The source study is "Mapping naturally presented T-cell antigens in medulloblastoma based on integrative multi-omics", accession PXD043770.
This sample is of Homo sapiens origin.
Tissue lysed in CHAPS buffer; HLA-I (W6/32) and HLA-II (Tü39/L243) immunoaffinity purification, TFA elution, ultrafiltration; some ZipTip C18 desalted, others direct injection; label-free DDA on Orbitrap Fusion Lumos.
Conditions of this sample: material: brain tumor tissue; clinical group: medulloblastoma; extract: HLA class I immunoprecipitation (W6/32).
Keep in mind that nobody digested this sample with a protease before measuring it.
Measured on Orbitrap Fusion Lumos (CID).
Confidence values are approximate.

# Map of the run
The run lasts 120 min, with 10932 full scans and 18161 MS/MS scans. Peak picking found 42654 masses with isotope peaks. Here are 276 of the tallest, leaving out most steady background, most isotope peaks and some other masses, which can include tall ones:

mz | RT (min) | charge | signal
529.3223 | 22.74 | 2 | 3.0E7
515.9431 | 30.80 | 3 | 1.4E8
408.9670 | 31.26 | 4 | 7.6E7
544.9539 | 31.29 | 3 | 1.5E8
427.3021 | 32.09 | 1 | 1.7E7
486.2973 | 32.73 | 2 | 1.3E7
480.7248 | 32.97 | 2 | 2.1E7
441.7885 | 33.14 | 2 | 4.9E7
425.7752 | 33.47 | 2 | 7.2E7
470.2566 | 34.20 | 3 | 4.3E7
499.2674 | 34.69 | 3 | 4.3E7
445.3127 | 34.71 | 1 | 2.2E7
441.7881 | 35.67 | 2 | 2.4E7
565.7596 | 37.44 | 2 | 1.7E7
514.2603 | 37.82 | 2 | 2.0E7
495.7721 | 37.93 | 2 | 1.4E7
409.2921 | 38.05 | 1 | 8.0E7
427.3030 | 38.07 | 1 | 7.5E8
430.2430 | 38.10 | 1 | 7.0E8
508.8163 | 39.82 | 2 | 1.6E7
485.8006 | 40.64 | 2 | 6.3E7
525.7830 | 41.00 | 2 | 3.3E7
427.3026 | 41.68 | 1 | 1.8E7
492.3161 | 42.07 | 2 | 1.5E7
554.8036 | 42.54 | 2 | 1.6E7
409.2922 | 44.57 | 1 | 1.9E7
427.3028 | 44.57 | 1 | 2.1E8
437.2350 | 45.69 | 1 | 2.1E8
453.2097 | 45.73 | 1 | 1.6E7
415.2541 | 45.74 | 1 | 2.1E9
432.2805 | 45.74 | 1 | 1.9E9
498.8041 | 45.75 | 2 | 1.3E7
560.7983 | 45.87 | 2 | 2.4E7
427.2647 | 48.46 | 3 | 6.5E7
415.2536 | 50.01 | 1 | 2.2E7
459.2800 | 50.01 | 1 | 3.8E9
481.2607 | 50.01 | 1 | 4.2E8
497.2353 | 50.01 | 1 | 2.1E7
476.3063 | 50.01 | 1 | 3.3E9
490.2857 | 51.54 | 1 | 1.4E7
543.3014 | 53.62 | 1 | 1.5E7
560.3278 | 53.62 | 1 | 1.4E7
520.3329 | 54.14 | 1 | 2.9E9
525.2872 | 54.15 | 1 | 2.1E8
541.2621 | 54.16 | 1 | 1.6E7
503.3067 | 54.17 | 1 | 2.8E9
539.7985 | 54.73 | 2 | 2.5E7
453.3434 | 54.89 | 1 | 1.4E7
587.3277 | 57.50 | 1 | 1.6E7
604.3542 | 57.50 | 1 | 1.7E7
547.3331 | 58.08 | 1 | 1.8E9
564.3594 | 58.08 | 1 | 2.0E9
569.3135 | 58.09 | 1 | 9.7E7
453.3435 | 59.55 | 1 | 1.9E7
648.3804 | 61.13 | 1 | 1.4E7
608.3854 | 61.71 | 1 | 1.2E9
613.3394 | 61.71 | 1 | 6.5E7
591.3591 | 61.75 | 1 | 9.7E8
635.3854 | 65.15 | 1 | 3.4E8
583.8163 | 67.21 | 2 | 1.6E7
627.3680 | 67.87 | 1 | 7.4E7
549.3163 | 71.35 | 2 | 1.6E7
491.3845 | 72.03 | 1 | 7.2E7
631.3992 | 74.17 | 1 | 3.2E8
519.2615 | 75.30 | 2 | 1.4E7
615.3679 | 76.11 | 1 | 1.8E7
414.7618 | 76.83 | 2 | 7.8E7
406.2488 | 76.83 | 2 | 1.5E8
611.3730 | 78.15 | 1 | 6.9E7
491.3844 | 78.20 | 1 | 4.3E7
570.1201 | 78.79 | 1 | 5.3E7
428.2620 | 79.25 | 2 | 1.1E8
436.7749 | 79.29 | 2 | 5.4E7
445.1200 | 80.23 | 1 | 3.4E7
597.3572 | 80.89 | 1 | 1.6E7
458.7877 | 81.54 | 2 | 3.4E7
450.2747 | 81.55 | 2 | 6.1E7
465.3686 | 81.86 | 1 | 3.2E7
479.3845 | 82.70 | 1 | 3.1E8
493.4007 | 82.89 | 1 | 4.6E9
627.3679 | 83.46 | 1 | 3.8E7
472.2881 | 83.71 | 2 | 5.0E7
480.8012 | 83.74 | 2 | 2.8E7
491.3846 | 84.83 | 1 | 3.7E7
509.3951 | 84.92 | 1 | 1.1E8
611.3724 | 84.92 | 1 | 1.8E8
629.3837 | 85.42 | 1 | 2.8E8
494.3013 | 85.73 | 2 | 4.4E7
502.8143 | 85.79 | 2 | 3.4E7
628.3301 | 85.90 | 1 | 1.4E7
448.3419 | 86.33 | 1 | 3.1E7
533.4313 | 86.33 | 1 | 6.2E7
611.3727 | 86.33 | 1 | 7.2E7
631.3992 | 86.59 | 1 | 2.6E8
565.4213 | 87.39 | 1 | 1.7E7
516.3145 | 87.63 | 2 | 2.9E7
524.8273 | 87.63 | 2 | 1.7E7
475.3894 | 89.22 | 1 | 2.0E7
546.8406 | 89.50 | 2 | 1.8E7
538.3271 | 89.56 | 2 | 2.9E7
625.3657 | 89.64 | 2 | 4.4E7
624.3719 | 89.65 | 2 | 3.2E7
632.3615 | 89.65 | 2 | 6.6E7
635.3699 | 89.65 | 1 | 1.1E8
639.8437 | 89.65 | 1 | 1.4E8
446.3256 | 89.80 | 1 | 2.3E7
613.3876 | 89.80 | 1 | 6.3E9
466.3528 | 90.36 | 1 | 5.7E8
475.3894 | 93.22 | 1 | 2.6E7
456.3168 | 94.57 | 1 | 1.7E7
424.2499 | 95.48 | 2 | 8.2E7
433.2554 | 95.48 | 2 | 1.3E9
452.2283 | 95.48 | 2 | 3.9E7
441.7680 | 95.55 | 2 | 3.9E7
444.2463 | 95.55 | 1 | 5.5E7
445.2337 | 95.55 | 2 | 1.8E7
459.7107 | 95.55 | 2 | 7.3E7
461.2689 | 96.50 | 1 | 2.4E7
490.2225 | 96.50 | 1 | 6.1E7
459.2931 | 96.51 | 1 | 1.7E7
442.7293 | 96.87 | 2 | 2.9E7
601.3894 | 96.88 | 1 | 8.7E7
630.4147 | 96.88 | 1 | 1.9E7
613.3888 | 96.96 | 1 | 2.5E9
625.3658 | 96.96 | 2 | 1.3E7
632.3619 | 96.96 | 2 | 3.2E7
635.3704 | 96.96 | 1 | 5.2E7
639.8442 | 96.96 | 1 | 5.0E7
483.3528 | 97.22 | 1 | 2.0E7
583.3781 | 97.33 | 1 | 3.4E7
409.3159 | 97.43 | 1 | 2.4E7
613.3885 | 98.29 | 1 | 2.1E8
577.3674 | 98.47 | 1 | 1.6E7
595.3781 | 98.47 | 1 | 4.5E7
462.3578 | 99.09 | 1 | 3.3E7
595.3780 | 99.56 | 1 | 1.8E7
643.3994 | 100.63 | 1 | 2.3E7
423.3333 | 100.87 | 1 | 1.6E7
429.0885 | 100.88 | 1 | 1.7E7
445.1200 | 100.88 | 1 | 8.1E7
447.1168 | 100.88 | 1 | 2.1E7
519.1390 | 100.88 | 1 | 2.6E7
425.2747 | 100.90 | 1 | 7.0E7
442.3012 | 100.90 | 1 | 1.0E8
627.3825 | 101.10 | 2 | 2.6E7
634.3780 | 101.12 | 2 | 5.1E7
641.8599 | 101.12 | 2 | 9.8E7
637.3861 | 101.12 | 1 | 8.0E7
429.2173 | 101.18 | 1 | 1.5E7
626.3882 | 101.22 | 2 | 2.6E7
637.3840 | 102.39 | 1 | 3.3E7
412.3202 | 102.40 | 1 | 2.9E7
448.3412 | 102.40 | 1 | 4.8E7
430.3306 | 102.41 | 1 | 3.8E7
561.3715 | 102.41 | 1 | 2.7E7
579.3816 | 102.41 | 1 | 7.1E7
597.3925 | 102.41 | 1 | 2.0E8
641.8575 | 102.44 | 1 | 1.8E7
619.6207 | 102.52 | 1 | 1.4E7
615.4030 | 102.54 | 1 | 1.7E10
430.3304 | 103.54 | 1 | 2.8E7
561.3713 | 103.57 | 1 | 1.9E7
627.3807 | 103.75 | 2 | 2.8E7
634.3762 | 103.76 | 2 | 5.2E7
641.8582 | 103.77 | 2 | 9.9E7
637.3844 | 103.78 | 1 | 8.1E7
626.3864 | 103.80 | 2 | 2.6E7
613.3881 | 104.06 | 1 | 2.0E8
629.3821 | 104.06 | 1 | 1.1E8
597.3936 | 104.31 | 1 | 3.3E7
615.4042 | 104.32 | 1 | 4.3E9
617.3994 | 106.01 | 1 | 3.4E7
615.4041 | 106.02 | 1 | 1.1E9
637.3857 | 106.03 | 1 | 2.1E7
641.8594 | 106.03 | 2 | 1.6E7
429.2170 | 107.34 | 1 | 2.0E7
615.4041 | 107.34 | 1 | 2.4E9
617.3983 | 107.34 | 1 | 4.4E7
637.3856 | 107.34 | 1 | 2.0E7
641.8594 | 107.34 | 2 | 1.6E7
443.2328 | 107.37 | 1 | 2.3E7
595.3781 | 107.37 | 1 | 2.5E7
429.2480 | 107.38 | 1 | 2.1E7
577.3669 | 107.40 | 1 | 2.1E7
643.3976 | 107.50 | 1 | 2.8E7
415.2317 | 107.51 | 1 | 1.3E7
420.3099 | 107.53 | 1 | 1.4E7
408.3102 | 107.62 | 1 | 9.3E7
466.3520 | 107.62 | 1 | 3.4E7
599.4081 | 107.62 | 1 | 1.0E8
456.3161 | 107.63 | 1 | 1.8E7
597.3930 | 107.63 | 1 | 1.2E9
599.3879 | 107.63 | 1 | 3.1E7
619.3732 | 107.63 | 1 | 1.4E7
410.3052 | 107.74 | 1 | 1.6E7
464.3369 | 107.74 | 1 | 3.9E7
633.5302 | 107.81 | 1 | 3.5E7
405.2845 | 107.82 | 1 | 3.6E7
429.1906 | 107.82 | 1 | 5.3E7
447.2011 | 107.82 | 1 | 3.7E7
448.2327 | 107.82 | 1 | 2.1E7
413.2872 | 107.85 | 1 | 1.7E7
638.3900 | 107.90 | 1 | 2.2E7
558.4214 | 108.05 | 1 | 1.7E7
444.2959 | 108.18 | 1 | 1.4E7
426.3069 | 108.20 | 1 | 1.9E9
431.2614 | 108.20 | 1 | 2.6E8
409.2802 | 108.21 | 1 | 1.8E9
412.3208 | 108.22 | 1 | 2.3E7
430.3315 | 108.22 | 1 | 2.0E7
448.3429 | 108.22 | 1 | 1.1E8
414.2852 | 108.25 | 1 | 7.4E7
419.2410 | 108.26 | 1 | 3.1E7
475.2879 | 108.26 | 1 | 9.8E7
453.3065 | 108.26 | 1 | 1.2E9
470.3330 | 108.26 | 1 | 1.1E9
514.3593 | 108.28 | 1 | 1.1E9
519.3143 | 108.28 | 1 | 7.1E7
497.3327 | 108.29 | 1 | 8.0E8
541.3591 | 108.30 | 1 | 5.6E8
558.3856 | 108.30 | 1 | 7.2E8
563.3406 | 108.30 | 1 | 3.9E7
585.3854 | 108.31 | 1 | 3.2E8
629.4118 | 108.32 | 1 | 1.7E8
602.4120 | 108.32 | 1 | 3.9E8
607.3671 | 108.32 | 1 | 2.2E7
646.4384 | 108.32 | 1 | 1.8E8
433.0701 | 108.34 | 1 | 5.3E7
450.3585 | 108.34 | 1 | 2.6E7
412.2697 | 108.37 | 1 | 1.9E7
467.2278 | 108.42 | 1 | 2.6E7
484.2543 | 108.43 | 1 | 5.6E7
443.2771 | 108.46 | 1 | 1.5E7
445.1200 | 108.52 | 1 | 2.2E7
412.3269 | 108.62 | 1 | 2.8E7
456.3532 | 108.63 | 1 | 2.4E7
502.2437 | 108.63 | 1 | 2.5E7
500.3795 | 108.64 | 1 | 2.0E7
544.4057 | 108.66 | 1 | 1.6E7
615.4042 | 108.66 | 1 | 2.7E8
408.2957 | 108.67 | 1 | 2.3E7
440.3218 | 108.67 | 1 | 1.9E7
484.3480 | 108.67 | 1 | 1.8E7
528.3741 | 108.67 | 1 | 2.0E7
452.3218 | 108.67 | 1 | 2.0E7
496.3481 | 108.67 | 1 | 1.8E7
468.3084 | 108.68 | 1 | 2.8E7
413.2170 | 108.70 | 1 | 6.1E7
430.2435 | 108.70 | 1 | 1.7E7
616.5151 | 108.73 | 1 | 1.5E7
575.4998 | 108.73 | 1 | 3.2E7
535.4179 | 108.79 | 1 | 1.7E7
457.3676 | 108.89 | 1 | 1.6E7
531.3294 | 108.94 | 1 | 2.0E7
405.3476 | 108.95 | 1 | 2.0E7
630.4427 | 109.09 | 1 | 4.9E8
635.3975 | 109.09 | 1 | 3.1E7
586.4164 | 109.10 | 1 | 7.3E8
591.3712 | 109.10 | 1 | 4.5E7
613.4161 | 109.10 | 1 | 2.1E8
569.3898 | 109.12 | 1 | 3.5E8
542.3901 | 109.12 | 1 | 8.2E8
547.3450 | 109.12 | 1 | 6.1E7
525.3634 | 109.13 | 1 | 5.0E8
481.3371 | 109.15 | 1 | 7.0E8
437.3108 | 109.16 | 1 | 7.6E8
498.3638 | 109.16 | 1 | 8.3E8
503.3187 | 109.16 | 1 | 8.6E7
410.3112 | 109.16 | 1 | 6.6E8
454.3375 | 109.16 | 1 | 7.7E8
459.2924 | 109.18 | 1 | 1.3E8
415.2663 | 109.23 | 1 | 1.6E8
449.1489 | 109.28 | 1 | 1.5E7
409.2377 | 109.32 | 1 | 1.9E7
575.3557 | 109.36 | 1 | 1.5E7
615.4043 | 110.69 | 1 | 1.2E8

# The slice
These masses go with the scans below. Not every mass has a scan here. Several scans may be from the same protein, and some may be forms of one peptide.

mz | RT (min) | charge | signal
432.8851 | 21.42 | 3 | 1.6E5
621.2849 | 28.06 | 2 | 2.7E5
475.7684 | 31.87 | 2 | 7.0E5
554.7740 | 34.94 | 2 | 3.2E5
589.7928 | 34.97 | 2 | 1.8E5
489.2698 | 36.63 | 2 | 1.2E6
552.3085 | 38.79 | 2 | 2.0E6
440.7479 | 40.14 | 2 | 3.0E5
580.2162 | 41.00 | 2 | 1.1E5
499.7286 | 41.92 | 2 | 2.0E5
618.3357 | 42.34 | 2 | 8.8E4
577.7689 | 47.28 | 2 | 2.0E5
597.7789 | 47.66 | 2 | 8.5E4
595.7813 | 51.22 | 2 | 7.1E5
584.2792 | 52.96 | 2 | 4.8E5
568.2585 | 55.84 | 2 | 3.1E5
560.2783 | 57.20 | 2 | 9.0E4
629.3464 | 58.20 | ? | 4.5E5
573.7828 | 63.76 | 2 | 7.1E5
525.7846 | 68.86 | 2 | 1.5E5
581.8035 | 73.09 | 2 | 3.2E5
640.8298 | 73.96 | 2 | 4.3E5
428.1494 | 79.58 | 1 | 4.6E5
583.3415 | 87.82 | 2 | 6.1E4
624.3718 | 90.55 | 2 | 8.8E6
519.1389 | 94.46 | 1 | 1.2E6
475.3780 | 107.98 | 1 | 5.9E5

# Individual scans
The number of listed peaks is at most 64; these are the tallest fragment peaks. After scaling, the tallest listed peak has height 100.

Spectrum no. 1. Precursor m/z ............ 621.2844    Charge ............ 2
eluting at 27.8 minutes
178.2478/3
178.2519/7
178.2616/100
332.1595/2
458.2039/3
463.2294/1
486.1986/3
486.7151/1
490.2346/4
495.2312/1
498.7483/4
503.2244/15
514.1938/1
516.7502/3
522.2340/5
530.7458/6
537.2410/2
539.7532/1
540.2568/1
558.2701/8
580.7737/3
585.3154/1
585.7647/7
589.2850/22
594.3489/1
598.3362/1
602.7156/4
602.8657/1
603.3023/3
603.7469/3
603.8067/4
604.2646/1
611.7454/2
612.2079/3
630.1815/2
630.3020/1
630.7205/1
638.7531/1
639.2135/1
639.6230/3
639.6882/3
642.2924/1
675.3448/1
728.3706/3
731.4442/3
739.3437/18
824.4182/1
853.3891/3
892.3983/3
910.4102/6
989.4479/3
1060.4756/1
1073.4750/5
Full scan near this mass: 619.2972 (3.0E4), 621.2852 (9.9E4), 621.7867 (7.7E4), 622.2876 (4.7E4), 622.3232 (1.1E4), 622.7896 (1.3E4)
Best match: APYGNPKNM[Oxidation]AY, 99%
Protein: Protein FAM168A (FAM168A, Q92567)
Assigned peaks: 332.1595 (b3) | 486.1986 (b5-NH3) | 486.7151 (b9-NH3^2) | 495.2312 (b9^2) | 503.2244 (b5) | 514.1938 (y4) | 522.2340 (b10-NH3^2) | 530.7458 (b10^2) | 537.2410 (y9^2) | 558.2701 (int(PKNM[Oxidation]A)) | 585.7647 (y10^2) | 589.2850 (parent-CH4SO^2) | 642.2924 (y5) | 675.3448 (y6-CH4SO) | 728.3706 (b7) | 739.3437 (y6) | 824.4182 (b8-H2O) | 853.3891 (y7) | 910.4102 (y8) | 989.4479 (b9) | 1060.4756 (b10) | 1073.4750 (y9)

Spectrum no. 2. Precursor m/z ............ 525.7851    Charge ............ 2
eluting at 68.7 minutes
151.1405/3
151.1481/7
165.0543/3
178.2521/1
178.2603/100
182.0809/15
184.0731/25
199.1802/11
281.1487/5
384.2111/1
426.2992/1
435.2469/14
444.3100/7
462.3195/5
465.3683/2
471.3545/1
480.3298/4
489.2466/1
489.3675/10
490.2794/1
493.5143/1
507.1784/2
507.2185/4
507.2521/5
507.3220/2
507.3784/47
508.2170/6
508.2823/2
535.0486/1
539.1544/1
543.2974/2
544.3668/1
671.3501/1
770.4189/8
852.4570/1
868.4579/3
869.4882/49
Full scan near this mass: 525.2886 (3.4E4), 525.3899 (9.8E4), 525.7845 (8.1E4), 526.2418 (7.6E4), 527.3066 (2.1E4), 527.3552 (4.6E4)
Best match: FPANIQVVY, 99%
Protein: Proteasome adapter and scaffold protein ECM29 (ECPAS, Q5VYK3)
Assigned peaks: 182.0809 (y1) | 281.1487 (y2) | 543.2974 (b5) | 671.3501 (b6) | 770.4189 (b7) | 852.4570 (b8-NH3) | 869.4882 (b8)

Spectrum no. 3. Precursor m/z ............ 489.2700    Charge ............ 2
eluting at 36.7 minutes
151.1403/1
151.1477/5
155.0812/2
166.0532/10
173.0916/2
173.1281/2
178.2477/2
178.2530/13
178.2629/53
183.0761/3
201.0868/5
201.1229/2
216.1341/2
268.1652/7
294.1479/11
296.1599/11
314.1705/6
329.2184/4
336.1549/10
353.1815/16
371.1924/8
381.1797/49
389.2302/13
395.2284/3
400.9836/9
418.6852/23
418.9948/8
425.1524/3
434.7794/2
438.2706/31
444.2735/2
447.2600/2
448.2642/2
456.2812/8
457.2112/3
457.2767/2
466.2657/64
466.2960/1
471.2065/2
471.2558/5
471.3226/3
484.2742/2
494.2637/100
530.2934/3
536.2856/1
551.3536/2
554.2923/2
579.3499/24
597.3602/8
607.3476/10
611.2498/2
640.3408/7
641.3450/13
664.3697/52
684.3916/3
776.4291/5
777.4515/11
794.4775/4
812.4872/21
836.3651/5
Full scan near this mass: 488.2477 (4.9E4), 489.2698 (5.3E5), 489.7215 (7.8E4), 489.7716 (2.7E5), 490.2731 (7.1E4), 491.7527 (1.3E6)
Best match: EAIGIISKM[Oxidation], 99%
Protein: Condensin complex subunit 1 (NCAPD2, Q15021)
Assigned peaks: 166.0532 (y1) | 173.0916 (a2) | 173.1281 (int(IS-CO)) | 183.0761 (b2-H2O) | 201.0868 (b2) | 201.1229 (int(IS)) | 216.1341 (int(SK)) | 294.1479 (y2) | 296.1599 (b3-H2O) | 314.1705 (b3) | 329.2184 (int(ISK)) | 353.1815 (b4-H2O) | 371.1924 (b4) | 381.1797 (y3) | 389.2302 (y7^2) | 456.2812 (a5) | 466.2657 (b5-H2O) | 484.2742 (b5) | 494.2637 (y4) | 579.3499 (b6-H2O) | 597.3602 (b6) | 607.3476 (y5) | 664.3697 (y6) | 684.3916 (b7) | 777.4515 (y7) | 794.4775 (b8-H2O) | 812.4872 (b8)

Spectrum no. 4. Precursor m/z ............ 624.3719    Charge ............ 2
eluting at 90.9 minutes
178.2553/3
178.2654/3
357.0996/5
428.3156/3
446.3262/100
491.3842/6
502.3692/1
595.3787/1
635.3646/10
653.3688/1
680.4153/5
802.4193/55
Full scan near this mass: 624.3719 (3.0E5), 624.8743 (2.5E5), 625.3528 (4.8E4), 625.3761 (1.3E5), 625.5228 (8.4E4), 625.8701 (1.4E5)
Best match: no peptide assigned

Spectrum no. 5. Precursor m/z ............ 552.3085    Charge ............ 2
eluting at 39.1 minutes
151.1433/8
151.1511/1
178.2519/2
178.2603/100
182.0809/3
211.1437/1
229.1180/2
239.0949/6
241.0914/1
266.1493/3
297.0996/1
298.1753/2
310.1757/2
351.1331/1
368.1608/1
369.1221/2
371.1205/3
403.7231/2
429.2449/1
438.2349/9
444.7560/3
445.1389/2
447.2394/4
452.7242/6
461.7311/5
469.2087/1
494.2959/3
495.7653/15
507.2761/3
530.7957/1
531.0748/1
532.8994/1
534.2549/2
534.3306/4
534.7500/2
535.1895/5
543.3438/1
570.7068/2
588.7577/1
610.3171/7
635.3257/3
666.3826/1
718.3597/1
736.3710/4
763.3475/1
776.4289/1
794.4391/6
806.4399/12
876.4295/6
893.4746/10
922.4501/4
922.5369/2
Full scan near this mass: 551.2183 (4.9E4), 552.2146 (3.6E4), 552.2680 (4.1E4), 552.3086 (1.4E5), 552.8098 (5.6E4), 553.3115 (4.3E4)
Best match: LPSPVTAQKY, 99%
Protein: Elongation factor 2 (EEF2, P13639)
Assigned peaks: 182.0809 (y1) | 211.1437 (b2) | 298.1753 (b3) | 310.1757 (y2) | 403.7231 (y7^2) | 429.2449 (int(TAQK)) | 438.2349 (y3) | 447.2394 (y8^2) | 494.2959 (b5) | 495.7653 (y9^2) | 610.3171 (y5) | 666.3826 (b7) | 776.4289 (b8-H2O) | 794.4391 (b8) | 806.4399 (y7) | 893.4746 (y8) | 922.5369 (b9)
Likely co-fragmented peptide: QAHAQVTWY/2 at m/z 552.27, with 368.1608 (y2) | 469.2087 (y3) | 635.3257 (b6) | 736.3710 (b7) | 922.4501 (b8)

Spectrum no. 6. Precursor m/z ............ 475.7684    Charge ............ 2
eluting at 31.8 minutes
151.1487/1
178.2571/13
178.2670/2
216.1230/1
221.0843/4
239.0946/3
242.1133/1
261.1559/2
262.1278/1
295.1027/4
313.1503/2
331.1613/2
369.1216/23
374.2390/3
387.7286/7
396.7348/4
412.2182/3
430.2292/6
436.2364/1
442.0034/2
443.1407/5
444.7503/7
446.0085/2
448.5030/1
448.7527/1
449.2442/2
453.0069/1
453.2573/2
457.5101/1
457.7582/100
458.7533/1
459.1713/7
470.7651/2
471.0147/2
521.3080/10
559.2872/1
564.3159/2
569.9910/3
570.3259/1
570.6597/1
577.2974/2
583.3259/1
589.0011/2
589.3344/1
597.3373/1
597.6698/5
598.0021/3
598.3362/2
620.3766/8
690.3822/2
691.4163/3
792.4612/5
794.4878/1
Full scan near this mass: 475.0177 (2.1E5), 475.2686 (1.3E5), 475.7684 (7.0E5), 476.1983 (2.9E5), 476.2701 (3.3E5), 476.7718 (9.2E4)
Best match: GTTAVFINK, 99%
Protein: Histone-lysine N-methyltransferase ASH1L (ASH1L, Q9NR48)
Assigned peaks: 242.1133 (b3-H2O) | 261.1559 (y2) | 313.1503 (b4-H2O) | 331.1613 (b4) | 374.2390 (y3) | 387.7286 (y7-H2O^2) | 396.7348 (y7^2) | 412.2182 (b5-H2O) | 430.2292 (b5) | 521.3080 (y4) | 559.2872 (b6-H2O) | 577.2974 (b6) | 620.3766 (y5) | 690.3822 (b7) | 691.4163 (y6) | 792.4612 (y7)

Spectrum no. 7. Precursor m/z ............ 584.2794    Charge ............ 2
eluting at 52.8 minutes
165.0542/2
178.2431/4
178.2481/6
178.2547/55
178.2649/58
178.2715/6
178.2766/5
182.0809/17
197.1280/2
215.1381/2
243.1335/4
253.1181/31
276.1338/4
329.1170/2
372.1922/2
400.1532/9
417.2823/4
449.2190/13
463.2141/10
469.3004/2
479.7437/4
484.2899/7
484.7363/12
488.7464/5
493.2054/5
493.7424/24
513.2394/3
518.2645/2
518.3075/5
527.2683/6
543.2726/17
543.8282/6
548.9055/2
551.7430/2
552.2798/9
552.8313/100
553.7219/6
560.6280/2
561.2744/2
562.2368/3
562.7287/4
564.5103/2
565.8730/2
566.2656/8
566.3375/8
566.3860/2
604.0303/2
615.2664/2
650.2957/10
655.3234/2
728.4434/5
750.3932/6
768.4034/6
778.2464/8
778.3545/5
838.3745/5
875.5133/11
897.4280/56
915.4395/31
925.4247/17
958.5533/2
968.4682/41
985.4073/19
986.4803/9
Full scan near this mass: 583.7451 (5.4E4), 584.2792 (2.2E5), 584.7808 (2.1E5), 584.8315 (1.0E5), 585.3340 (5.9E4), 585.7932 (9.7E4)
Best match: EIFQHLM[Oxidation]AY, 99%
Protein: Interferon-induced GTP-binding protein Mx1 (MX1, P20591)
Assigned peaks: 182.0809 (y1) | 215.1381 (a2) | 243.1335 (b2) | 253.1181 (y2) | 276.1338 (int(FQ)) | 372.1922 (b3-H2O) | 400.1532 (y3) | 449.2190 (b7-H2O^2) | 463.2141 (y7^2) | 484.7363 (b8-H2O^2) | 493.7424 (b8^2) | 513.2394 (y4) | 518.2645 (b4) | 552.2798 (parent-CH4SO^2) | 650.2957 (y5) | 655.3234 (b5) | 750.3932 (b6-H2O) | 768.4034 (b6) | 778.3545 (y6) | 897.4280 (b7-H2O) | 915.4395 (b7) | 925.4247 (y7) | 968.4682 (b8-H2O) | 986.4803 (b8)

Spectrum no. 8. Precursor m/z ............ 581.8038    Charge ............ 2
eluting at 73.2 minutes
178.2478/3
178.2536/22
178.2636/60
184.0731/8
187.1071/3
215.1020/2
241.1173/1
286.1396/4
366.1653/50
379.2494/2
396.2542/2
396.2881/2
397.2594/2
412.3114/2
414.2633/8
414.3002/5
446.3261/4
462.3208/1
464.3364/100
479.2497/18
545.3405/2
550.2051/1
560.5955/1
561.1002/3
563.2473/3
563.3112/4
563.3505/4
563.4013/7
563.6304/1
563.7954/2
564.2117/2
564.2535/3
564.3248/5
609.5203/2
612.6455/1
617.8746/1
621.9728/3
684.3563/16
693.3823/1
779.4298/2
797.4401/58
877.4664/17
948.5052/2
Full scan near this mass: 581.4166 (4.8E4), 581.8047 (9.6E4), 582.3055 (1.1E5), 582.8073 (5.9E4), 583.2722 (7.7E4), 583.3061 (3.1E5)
Best match: DVAPSTLLPSY, 99%
Protein: Coronin-7 (CORO7, P57737)
Assigned peaks: 187.1071 (a2) | 215.1020 (b2) | 286.1396 (b3) | 366.1653 (y3) | 479.2497 (y4) | 684.3563 (b7) | 693.3823 (y6) | 779.4298 (b8-H2O) | 797.4401 (b8) | 877.4664 (y8) | 948.5052 (y9)

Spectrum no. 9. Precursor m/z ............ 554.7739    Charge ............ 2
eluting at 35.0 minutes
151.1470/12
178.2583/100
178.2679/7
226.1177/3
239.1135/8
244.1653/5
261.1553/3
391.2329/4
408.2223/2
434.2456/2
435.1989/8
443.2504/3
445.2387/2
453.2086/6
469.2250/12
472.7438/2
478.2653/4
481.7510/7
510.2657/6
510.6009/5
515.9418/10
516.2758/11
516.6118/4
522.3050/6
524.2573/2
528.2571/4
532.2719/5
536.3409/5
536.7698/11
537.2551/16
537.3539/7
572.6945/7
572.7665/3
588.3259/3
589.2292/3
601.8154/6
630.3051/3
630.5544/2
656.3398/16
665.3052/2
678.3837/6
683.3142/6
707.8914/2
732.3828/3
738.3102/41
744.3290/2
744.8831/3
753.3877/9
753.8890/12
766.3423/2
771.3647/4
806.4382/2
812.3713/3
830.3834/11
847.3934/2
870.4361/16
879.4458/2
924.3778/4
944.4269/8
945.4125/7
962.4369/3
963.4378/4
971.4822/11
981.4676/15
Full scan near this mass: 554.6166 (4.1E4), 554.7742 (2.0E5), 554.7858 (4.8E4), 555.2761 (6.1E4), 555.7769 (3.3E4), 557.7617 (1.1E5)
Best match: HTVDFTFNK, 99%
Protein: Integrin beta-5 (ITGB5, P18084)
Assigned peaks: 239.1135 (b2) | 261.1553 (y2) | 408.2223 (y3) | 435.1989 (b4-H2O) | 453.2086 (b4) | 656.3398 (y5) | 683.3142 (b6-H2O) | 771.3647 (y6) | 830.3834 (b7-H2O) | 870.4361 (y7) | 944.4269 (b8-H2O) | 945.4125 (b8-NH3) | 962.4369 (b8) | 971.4822 (y8)

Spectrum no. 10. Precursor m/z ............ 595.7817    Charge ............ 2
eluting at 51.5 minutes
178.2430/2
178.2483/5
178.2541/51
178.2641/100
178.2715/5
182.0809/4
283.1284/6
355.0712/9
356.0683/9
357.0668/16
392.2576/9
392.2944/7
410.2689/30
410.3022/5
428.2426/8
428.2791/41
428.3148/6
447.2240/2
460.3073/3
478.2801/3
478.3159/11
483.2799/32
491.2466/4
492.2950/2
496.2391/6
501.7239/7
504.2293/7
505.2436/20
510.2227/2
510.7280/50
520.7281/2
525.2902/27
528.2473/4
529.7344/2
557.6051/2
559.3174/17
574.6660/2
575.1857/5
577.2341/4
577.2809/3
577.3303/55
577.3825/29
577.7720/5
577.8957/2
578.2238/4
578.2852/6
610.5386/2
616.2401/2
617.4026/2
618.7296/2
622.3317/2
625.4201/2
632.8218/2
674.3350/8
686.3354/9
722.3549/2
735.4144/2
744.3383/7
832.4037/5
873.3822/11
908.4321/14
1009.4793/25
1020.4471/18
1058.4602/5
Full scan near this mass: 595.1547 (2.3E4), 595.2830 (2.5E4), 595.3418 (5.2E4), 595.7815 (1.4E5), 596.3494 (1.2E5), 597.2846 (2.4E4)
Best match: AVFEKM[Oxidation]WTY, 99%
Protein: Glutamate receptor 1 (GRIA1, P42261)
Assigned peaks: 182.0809 (y1) | 283.1284 (y2) | 447.2240 (b4) | 496.2391 (b8-H2O^2) | 501.7239 (y7-H2O^2) | 505.2436 (b8^2) | 510.7280 (y7^2) | 616.2401 (y4) | 722.3549 (b6) | 744.3383 (y5) | 873.3822 (y6) | 908.4321 (b7) | 1009.4793 (b8) | 1020.4471 (y7)

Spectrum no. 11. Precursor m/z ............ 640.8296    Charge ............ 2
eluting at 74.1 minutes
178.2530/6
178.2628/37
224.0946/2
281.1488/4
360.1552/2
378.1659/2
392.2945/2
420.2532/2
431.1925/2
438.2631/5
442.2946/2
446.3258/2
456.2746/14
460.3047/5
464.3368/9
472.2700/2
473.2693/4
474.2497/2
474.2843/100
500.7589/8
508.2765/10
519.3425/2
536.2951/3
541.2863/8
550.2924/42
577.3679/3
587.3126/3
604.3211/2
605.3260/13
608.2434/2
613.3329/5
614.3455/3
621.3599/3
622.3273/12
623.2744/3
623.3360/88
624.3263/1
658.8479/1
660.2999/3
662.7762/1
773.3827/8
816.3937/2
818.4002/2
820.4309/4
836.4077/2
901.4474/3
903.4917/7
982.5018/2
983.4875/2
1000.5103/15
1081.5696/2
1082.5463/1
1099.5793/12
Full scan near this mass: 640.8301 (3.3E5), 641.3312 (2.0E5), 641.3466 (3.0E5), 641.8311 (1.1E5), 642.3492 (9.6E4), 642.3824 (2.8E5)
Against scan 2, the neutral mass is about 230.09 Da heavier. The peaks in common include that scan's y2. Moved by the same mass: that scan's b5 to 773.3827 (b7 here), b6 to 901.4474 (b8 here), b7 to 1000.5103 (b9 here), b8 to 1099.5793 (b10 here).
Best match: ETFPANIQVVY, 99%
Protein: Proteasome adapter and scaffold protein ECM29 (ECPAS, Q5VYK3)
Assigned peaks: 281.1488 (y2) | 360.1552 (b3-H2O) | 378.1659 (b3) | 508.2765 (y4) | 621.3599 (y5) | 660.2999 (b6) | 773.3827 (b7) | 901.4474 (b8) | 903.4917 (y8) | 982.5018 (b9-H2O) | 983.4875 (b9-NH3) | 1000.5103 (b9) | 1081.5696 (b10-H2O) | 1082.5463 (b10-NH3) | 1099.5793 (b10)

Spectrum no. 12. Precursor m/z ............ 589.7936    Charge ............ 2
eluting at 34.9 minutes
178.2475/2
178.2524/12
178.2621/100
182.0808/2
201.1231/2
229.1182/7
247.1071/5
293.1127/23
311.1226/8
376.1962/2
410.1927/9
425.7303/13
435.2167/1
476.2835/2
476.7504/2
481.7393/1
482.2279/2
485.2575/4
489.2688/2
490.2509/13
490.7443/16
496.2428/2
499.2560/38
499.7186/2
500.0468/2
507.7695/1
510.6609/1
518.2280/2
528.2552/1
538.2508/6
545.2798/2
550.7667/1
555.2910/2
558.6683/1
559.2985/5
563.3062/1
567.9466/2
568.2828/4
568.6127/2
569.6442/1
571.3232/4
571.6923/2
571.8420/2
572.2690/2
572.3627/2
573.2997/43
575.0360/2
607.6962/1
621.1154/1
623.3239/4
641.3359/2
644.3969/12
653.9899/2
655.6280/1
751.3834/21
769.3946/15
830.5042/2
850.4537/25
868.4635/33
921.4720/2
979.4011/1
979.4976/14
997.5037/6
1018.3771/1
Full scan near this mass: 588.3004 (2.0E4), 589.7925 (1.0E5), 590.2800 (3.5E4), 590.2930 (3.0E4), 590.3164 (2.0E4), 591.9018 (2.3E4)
Best match: EQRNLQVEY, 99%
Protein: Utrophin (UTRN, P46939)
Assigned peaks: 182.0808 (y1) | 201.1231 (int(VE-CO)) | 229.1182 (int(VE)) | 293.1127 (y2-H2O) | 311.1226 (y2) | 376.1962 (b6-H2O^2) | 410.1927 (y3) | 425.7303 (b7-H2O^2) | 490.2509 (b8-H2O^2) | 490.7443 (b8-NH3^2) | 499.2560 (b8^2) | 528.2552 (b4) | 538.2508 (y4) | 623.3239 (b5-H2O) | 641.3359 (b5) | 751.3834 (b6-H2O) | 769.3946 (b6) | 850.4537 (b7-H2O) | 868.4635 (b7) | 921.4720 (y7) | 979.4976 (b8-H2O) | 997.5037 (b8)

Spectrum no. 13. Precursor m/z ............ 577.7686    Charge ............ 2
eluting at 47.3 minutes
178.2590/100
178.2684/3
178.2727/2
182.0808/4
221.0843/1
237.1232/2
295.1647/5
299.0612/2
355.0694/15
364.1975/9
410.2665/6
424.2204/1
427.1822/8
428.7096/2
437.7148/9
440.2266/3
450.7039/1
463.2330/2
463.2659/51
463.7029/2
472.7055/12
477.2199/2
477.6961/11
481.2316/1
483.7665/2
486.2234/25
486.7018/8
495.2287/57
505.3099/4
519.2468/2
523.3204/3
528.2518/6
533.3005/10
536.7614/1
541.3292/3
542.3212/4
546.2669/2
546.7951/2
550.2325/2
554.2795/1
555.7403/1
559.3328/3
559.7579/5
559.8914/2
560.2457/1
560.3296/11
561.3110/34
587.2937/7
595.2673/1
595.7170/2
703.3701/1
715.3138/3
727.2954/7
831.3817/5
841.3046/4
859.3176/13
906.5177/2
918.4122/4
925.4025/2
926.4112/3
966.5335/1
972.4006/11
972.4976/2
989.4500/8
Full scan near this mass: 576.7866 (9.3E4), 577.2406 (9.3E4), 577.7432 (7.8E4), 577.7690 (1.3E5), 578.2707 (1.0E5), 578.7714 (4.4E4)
Best match: RPADFPM[Oxidation]SAF, 99%
Protein: T-box transcription factor TBX2 (TBX2, Q13207)
Assigned peaks: 237.1232 (y2) | 440.2266 (b4) | 450.7039 (b8-H2O^2) | 486.2234 (b9-H2O^2) | 495.2287 (b9^2) | 550.2325 (y5-H2O) | 587.2937 (b5) | 715.3138 (y6) | 831.3817 (b7) | 918.4122 (b8) | 989.4500 (b9)

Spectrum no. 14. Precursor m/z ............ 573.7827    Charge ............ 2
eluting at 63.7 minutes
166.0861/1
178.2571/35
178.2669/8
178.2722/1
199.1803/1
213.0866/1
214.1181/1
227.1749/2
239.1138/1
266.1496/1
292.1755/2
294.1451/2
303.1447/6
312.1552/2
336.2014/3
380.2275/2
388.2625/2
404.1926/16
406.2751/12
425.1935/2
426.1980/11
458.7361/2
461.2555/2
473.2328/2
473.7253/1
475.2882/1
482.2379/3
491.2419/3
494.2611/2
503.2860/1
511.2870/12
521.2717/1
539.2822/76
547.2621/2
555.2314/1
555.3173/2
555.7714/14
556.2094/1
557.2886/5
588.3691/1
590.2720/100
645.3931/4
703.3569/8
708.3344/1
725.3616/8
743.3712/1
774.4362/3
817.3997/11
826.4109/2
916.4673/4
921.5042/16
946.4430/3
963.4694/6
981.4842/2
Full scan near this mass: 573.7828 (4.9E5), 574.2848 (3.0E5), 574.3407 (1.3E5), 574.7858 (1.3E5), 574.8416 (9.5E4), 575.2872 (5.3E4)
Best match: ETVNIWTHF, 99%
Protein: Membrane progestin receptor delta (PAQR6, Q6TCH4)
Assigned peaks: 166.0861 (y1) | 213.0866 (b2-H2O) | 214.1181 (int(VN)) | 239.1138 (int(TH)) | 303.1447 (y2) | 312.1552 (b3-H2O) | 404.1926 (y3) | 425.1935 (int(WTH)) | 426.1980 (b4-H2O) | 458.7361 (y7^2) | 482.2379 (b8-H2O^2) | 491.2419 (b8^2) | 539.2822 (b5-H2O) | 557.2886 (b5) | 590.2720 (y4) | 703.3569 (y5) | 725.3616 (b6-H2O) | 743.3712 (b6) | 817.3997 (y6) | 826.4109 (b7-H2O) | 916.4673 (y7) | 963.4694 (b8-H2O) | 981.4842 (b8)
Likely co-fragmented peptide: ILFEGLNITK/2 at m/z 574.34, with 227.1749 (b2) | 475.2882 (y4) | 503.2860 (b4) | 588.3691 (y5) | 645.3931 (y6) | 774.4362 (y7) | 921.5042 (y8)

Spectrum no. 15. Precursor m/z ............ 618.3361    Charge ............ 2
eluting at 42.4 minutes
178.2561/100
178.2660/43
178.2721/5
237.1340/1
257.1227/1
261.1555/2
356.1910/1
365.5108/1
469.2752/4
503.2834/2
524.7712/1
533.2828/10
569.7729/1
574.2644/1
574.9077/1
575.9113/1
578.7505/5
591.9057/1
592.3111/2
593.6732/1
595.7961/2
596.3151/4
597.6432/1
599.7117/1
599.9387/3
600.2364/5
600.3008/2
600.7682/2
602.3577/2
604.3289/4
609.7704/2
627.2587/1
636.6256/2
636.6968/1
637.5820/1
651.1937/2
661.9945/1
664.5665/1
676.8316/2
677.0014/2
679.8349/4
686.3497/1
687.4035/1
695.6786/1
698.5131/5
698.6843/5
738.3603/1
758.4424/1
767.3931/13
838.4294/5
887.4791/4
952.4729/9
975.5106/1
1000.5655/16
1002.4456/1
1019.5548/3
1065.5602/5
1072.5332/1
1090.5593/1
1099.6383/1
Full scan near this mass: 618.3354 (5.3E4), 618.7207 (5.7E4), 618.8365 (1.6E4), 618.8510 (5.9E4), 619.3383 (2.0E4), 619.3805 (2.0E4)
Best match: AVINAYTEINK, 99%
Protein: La-related protein 7 (LARP7, Q4G0J3)
Assigned peaks: 261.1555 (y2) | 469.2752 (b5) | 503.2834 (y4) | 524.7712 (y9-NH3^2) | 533.2828 (y9^2) | 604.3289 (y5) | 767.3931 (y6) | 838.4294 (y7) | 952.4729 (y8) | 975.5106 (b9) | 1065.5602 (y9) | 1072.5332 (b10-NH3)

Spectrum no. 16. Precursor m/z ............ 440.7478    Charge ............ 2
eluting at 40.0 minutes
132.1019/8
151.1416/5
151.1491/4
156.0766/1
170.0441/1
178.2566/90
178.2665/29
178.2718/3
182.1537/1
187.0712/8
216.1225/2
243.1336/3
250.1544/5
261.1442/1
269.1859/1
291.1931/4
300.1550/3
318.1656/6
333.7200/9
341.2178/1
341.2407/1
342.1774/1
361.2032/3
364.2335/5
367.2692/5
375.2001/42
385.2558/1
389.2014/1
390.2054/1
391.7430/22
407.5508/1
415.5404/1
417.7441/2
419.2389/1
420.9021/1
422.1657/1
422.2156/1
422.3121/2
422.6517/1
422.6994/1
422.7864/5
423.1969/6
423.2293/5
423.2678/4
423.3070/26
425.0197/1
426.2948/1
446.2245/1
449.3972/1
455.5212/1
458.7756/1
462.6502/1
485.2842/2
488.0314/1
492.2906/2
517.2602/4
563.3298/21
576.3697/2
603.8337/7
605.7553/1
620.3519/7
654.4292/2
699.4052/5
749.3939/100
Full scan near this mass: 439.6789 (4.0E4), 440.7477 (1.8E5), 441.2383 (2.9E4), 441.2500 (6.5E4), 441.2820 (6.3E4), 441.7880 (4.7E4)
Best match: HIIAGAGEL, 95%
Protein: Elongation factor 2 (EEF2, P13639)
Assigned peaks: 132.1019 (y1) | 187.0712 (int(GE)) | 243.1336 (y2-H2O) | 261.1442 (y2) | 300.1550 (y3-H2O) | 318.1656 (y3) | 364.2335 (b3) | 375.2001 (b8^2) | 389.2014 (y4) | 446.2245 (y5) | 492.2906 (b5) | 517.2602 (y6) | 563.3298 (b6) | 620.3519 (b7) | 749.3939 (b8)

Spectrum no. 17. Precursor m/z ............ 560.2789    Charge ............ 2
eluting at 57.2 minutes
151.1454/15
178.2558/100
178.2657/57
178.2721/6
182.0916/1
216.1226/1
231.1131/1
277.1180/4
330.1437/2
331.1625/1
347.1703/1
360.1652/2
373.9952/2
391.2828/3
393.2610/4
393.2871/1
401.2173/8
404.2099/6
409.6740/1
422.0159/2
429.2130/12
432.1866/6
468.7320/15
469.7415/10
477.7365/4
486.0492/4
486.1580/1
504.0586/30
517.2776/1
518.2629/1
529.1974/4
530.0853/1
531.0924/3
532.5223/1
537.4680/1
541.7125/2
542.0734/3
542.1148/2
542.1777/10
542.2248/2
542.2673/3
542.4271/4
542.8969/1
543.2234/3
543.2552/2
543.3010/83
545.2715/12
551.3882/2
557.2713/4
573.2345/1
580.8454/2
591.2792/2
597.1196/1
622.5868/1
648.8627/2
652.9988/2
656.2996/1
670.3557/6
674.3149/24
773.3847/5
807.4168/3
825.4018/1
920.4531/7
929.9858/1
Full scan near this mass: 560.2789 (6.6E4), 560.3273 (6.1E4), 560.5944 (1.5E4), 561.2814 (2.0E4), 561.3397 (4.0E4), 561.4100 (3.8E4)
Best match: QAFVELHEF, 99%
Protein: Cytohesin-3 (CYTH3, O43739)
Assigned peaks: 182.0916 (b2-H2O) | 277.1180 (y2-H2O) | 330.1437 (b3-NH3) | 347.1703 (b3) | 404.2099 (b7-H2O^2) | 429.2130 (b4-NH3) | 432.1866 (y3) | 468.7320 (b8-H2O^2) | 477.7365 (b8^2) | 545.2715 (y4) | 557.2713 (b5-H2O) | 656.2996 (y5-H2O) | 670.3557 (b6-H2O) | 674.3149 (y5) | 773.3847 (y6) | 807.4168 (b7-H2O) | 920.4531 (y7)

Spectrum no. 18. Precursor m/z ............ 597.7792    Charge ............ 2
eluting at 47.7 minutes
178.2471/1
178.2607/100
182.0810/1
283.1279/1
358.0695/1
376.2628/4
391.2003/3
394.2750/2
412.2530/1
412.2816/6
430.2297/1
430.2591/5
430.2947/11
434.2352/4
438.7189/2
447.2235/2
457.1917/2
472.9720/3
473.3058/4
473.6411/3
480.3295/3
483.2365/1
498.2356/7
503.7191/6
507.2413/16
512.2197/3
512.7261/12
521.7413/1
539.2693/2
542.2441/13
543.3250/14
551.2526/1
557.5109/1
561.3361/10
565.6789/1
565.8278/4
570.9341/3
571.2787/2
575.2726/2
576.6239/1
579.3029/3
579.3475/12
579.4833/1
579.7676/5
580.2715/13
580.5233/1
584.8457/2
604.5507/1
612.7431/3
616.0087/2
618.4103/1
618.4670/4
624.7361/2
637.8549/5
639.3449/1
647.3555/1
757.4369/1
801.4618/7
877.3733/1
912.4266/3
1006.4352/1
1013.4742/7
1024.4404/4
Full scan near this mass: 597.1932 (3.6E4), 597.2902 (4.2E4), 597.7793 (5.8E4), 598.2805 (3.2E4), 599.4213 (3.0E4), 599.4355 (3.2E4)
Best match: GLFFLCGSSTY, 90%
Protein: HERV-H_2q24.3 provirus ancestral Env polyprotein (Q9N2K0)
Assigned peaks: 182.0810 (y1) | 283.1279 (y2) | 457.1917 (y4) | 877.3733 (y8) | 912.4266 (b9) | 1006.4352 (y9-H2O) | 1013.4742 (b10) | 1024.4404 (y9)

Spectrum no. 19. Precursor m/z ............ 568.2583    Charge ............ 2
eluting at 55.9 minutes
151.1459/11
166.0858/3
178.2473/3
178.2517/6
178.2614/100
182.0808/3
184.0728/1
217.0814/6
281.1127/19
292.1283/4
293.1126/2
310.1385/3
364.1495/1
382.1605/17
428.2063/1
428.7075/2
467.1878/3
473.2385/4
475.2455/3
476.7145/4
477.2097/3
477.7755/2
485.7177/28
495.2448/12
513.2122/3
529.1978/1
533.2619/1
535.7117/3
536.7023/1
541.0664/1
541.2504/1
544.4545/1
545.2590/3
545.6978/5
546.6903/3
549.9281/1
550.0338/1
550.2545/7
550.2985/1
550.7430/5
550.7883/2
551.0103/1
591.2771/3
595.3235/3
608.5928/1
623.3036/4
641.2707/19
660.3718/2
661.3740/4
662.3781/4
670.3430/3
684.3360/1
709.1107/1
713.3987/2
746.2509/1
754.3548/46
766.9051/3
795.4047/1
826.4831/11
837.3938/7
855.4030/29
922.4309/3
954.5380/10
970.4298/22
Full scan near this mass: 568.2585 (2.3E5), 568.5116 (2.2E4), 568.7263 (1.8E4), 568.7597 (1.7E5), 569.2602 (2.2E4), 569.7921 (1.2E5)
Best match: DM[Oxidation]HIQITDF, 99%
Protein: 3-phosphoinositide-dependent protein kinase 1 (PDPK1, O15530)
Assigned peaks: 166.0858 (y1) | 217.0814 (int(TD)) | 281.1127 (y2) | 364.1495 (y3-H2O) | 382.1605 (y3) | 428.2063 (b7^2) | 476.7145 (b8-H2O^2) | 477.2097 (b8-NH3^2) | 485.7177 (b8^2) | 495.2448 (y4) | 513.2122 (b4) | 623.3036 (y5) | 641.2707 (b5) | 754.3548 (b6) | 837.3938 (b7-H2O) | 855.4030 (b7) | 970.4298 (b8)

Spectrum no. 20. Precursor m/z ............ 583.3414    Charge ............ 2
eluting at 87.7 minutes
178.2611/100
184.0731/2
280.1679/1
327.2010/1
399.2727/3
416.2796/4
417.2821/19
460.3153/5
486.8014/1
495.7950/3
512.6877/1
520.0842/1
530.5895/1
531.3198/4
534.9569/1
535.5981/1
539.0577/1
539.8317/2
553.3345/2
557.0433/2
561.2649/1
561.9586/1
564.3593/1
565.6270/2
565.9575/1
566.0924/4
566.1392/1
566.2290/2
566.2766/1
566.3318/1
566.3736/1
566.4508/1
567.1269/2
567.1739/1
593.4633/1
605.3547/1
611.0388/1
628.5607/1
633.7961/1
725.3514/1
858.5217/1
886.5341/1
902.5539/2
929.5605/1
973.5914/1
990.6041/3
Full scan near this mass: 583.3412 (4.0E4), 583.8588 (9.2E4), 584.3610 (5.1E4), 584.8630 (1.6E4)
Best match: no peptide assigned

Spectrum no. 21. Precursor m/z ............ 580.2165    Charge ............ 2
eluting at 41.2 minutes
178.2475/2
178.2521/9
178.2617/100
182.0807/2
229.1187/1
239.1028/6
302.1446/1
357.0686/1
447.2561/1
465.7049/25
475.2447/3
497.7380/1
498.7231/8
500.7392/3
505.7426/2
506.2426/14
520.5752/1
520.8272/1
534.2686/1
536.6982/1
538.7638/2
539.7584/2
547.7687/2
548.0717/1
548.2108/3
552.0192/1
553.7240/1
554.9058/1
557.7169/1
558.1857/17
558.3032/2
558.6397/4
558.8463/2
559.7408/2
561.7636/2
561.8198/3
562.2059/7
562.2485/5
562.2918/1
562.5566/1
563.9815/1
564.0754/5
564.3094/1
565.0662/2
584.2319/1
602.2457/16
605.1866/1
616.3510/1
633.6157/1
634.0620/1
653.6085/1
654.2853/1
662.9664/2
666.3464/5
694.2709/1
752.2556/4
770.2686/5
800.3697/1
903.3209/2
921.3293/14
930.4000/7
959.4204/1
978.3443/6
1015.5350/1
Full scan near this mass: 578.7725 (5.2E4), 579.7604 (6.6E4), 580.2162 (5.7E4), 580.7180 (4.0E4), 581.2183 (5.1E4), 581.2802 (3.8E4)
Best match: EPYPDDGM[Oxidation]GY, 90%
Protein: NADH dehydrogenase [ubiquinone] 1 beta subcomplex subunit 8, mitochondrial (NDUFB8, O95169)
Assigned peaks: 182.0807 (y1) | 239.1028 (y2) | 558.1857 (y5) | 584.2319 (b5-H2O) | 602.2457 (b5) | 752.2556 (y7-H2O) | 770.2686 (y7) | 903.3209 (b8-H2O) | 921.3293 (b8) | 978.3443 (b9)

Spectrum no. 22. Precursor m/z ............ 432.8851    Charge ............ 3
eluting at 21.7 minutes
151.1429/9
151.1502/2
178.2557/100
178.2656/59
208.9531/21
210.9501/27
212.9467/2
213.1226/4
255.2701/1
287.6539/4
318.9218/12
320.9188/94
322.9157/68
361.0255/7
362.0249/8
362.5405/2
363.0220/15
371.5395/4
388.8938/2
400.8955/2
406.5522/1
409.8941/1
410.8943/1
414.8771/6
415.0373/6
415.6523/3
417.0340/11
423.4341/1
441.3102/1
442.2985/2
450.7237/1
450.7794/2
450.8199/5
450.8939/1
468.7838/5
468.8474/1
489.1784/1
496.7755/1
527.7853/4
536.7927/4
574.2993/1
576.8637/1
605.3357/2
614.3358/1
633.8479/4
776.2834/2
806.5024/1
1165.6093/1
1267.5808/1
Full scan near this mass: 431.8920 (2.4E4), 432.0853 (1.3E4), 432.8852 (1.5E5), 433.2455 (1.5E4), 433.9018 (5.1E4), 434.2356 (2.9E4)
Best match: no reliable match

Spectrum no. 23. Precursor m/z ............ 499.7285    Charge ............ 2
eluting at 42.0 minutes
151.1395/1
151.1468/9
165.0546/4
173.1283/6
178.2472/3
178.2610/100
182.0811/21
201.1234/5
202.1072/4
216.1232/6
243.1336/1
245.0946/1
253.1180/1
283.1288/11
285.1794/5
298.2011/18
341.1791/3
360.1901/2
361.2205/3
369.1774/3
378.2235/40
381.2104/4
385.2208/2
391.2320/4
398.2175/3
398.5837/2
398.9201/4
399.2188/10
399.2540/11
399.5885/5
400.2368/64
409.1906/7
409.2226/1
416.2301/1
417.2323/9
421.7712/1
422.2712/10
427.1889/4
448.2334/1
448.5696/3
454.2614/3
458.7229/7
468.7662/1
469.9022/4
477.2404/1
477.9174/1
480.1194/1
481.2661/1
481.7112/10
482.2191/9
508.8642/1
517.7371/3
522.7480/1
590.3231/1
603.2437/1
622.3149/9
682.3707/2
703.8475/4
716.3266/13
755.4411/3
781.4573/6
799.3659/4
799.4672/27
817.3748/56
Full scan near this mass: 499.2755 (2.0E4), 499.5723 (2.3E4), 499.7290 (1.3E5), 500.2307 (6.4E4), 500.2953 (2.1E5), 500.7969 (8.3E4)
Best match: M[Oxidation]PAGTELTY, 98%
Protein: Histone-lysine N-methyltransferase ASH1L (ASH1L, Q9NR48)
Assigned peaks: 182.0811 (y1) | 245.0946 (b2) | 283.1288 (y2) | 603.2437 (b6) | 716.3266 (b7) | 799.3659 (b8-H2O) | 817.3748 (b8)

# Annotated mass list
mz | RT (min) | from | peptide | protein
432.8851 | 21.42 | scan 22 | unknown | -
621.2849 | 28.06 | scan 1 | APYGNPKNM[Oxidation]AY | FAM168A
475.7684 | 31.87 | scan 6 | GTTAVFINK | ASH1L
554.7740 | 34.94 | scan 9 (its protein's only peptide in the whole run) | HTVDFTFNK | ITGB5 (rests on one peptide)
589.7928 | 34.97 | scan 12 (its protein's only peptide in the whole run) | EQRNLQVEY | UTRN (rests on one peptide)
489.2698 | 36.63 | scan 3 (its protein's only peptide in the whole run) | EAIGIISKM[Oxidation] | NCAPD2 (rests on one peptide)
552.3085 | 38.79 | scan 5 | LPSPVTAQKY | EEF2
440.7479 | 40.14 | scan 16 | HIIAGAGEL | EEF2
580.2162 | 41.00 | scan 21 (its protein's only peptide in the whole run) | EPYPDDGM[Oxidation]GY | NDUFB8 (rests on one peptide)
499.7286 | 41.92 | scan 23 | M[Oxidation]PAGTELTY | ASH1L
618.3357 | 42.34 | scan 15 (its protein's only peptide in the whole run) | AVINAYTEINK | LARP7 (rests on one peptide)
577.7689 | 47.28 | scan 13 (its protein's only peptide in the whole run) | RPADFPM[Oxidation]SAF | TBX2 (rests on one peptide)
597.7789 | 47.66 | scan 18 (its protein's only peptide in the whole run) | GLFFLCGSSTY | HERV-H_2q24.3 provirus ancestral Env polyprotein (Q9N2K0) (rests on one peptide)
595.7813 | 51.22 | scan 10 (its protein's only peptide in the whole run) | AVFEKM[Oxidation]WTY | GRIA1 (rests on one peptide)
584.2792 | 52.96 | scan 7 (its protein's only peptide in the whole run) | EIFQHLM[Oxidation]AY | MX1 (rests on one peptide)
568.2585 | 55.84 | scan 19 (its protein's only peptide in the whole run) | DM[Oxidation]HIQITDF | PDPK1 (rests on one peptide)
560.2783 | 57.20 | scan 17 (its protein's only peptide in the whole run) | QAFVELHEF | CYTH3 (rests on one peptide)
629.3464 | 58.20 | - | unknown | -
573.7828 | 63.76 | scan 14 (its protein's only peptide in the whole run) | ETVNIWTHF | PAQR6 (rests on one peptide)
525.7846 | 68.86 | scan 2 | FPANIQVVY | ECPAS
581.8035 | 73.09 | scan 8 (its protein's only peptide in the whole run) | DVAPSTLLPSY | CORO7 (rests on one peptide)
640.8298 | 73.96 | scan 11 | ETFPANIQVVY | ECPAS
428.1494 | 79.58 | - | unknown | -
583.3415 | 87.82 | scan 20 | unknown | -
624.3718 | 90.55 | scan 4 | unknown | -
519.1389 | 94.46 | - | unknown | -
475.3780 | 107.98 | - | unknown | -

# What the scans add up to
- Scans 2 and 11: 2 peptides of Proteasome adapter and scaffold protein ECM29 (ECPAS, Q5VYK3). These scans cover residues 349-359 of its 1845 residues.
- Scans 5 and 16: 2 peptides of Elongation factor 2 (EEF2, P13639). These scans cover residues 358-367 and 544-552 of its 858 residues.
- Scans 6 and 23: 2 peptides of Histone-lysine N-methyltransferase ASH1L (ASH1L, Q9NR48). These scans cover residues 311-319 and 2250-2258 of its 2969 residues.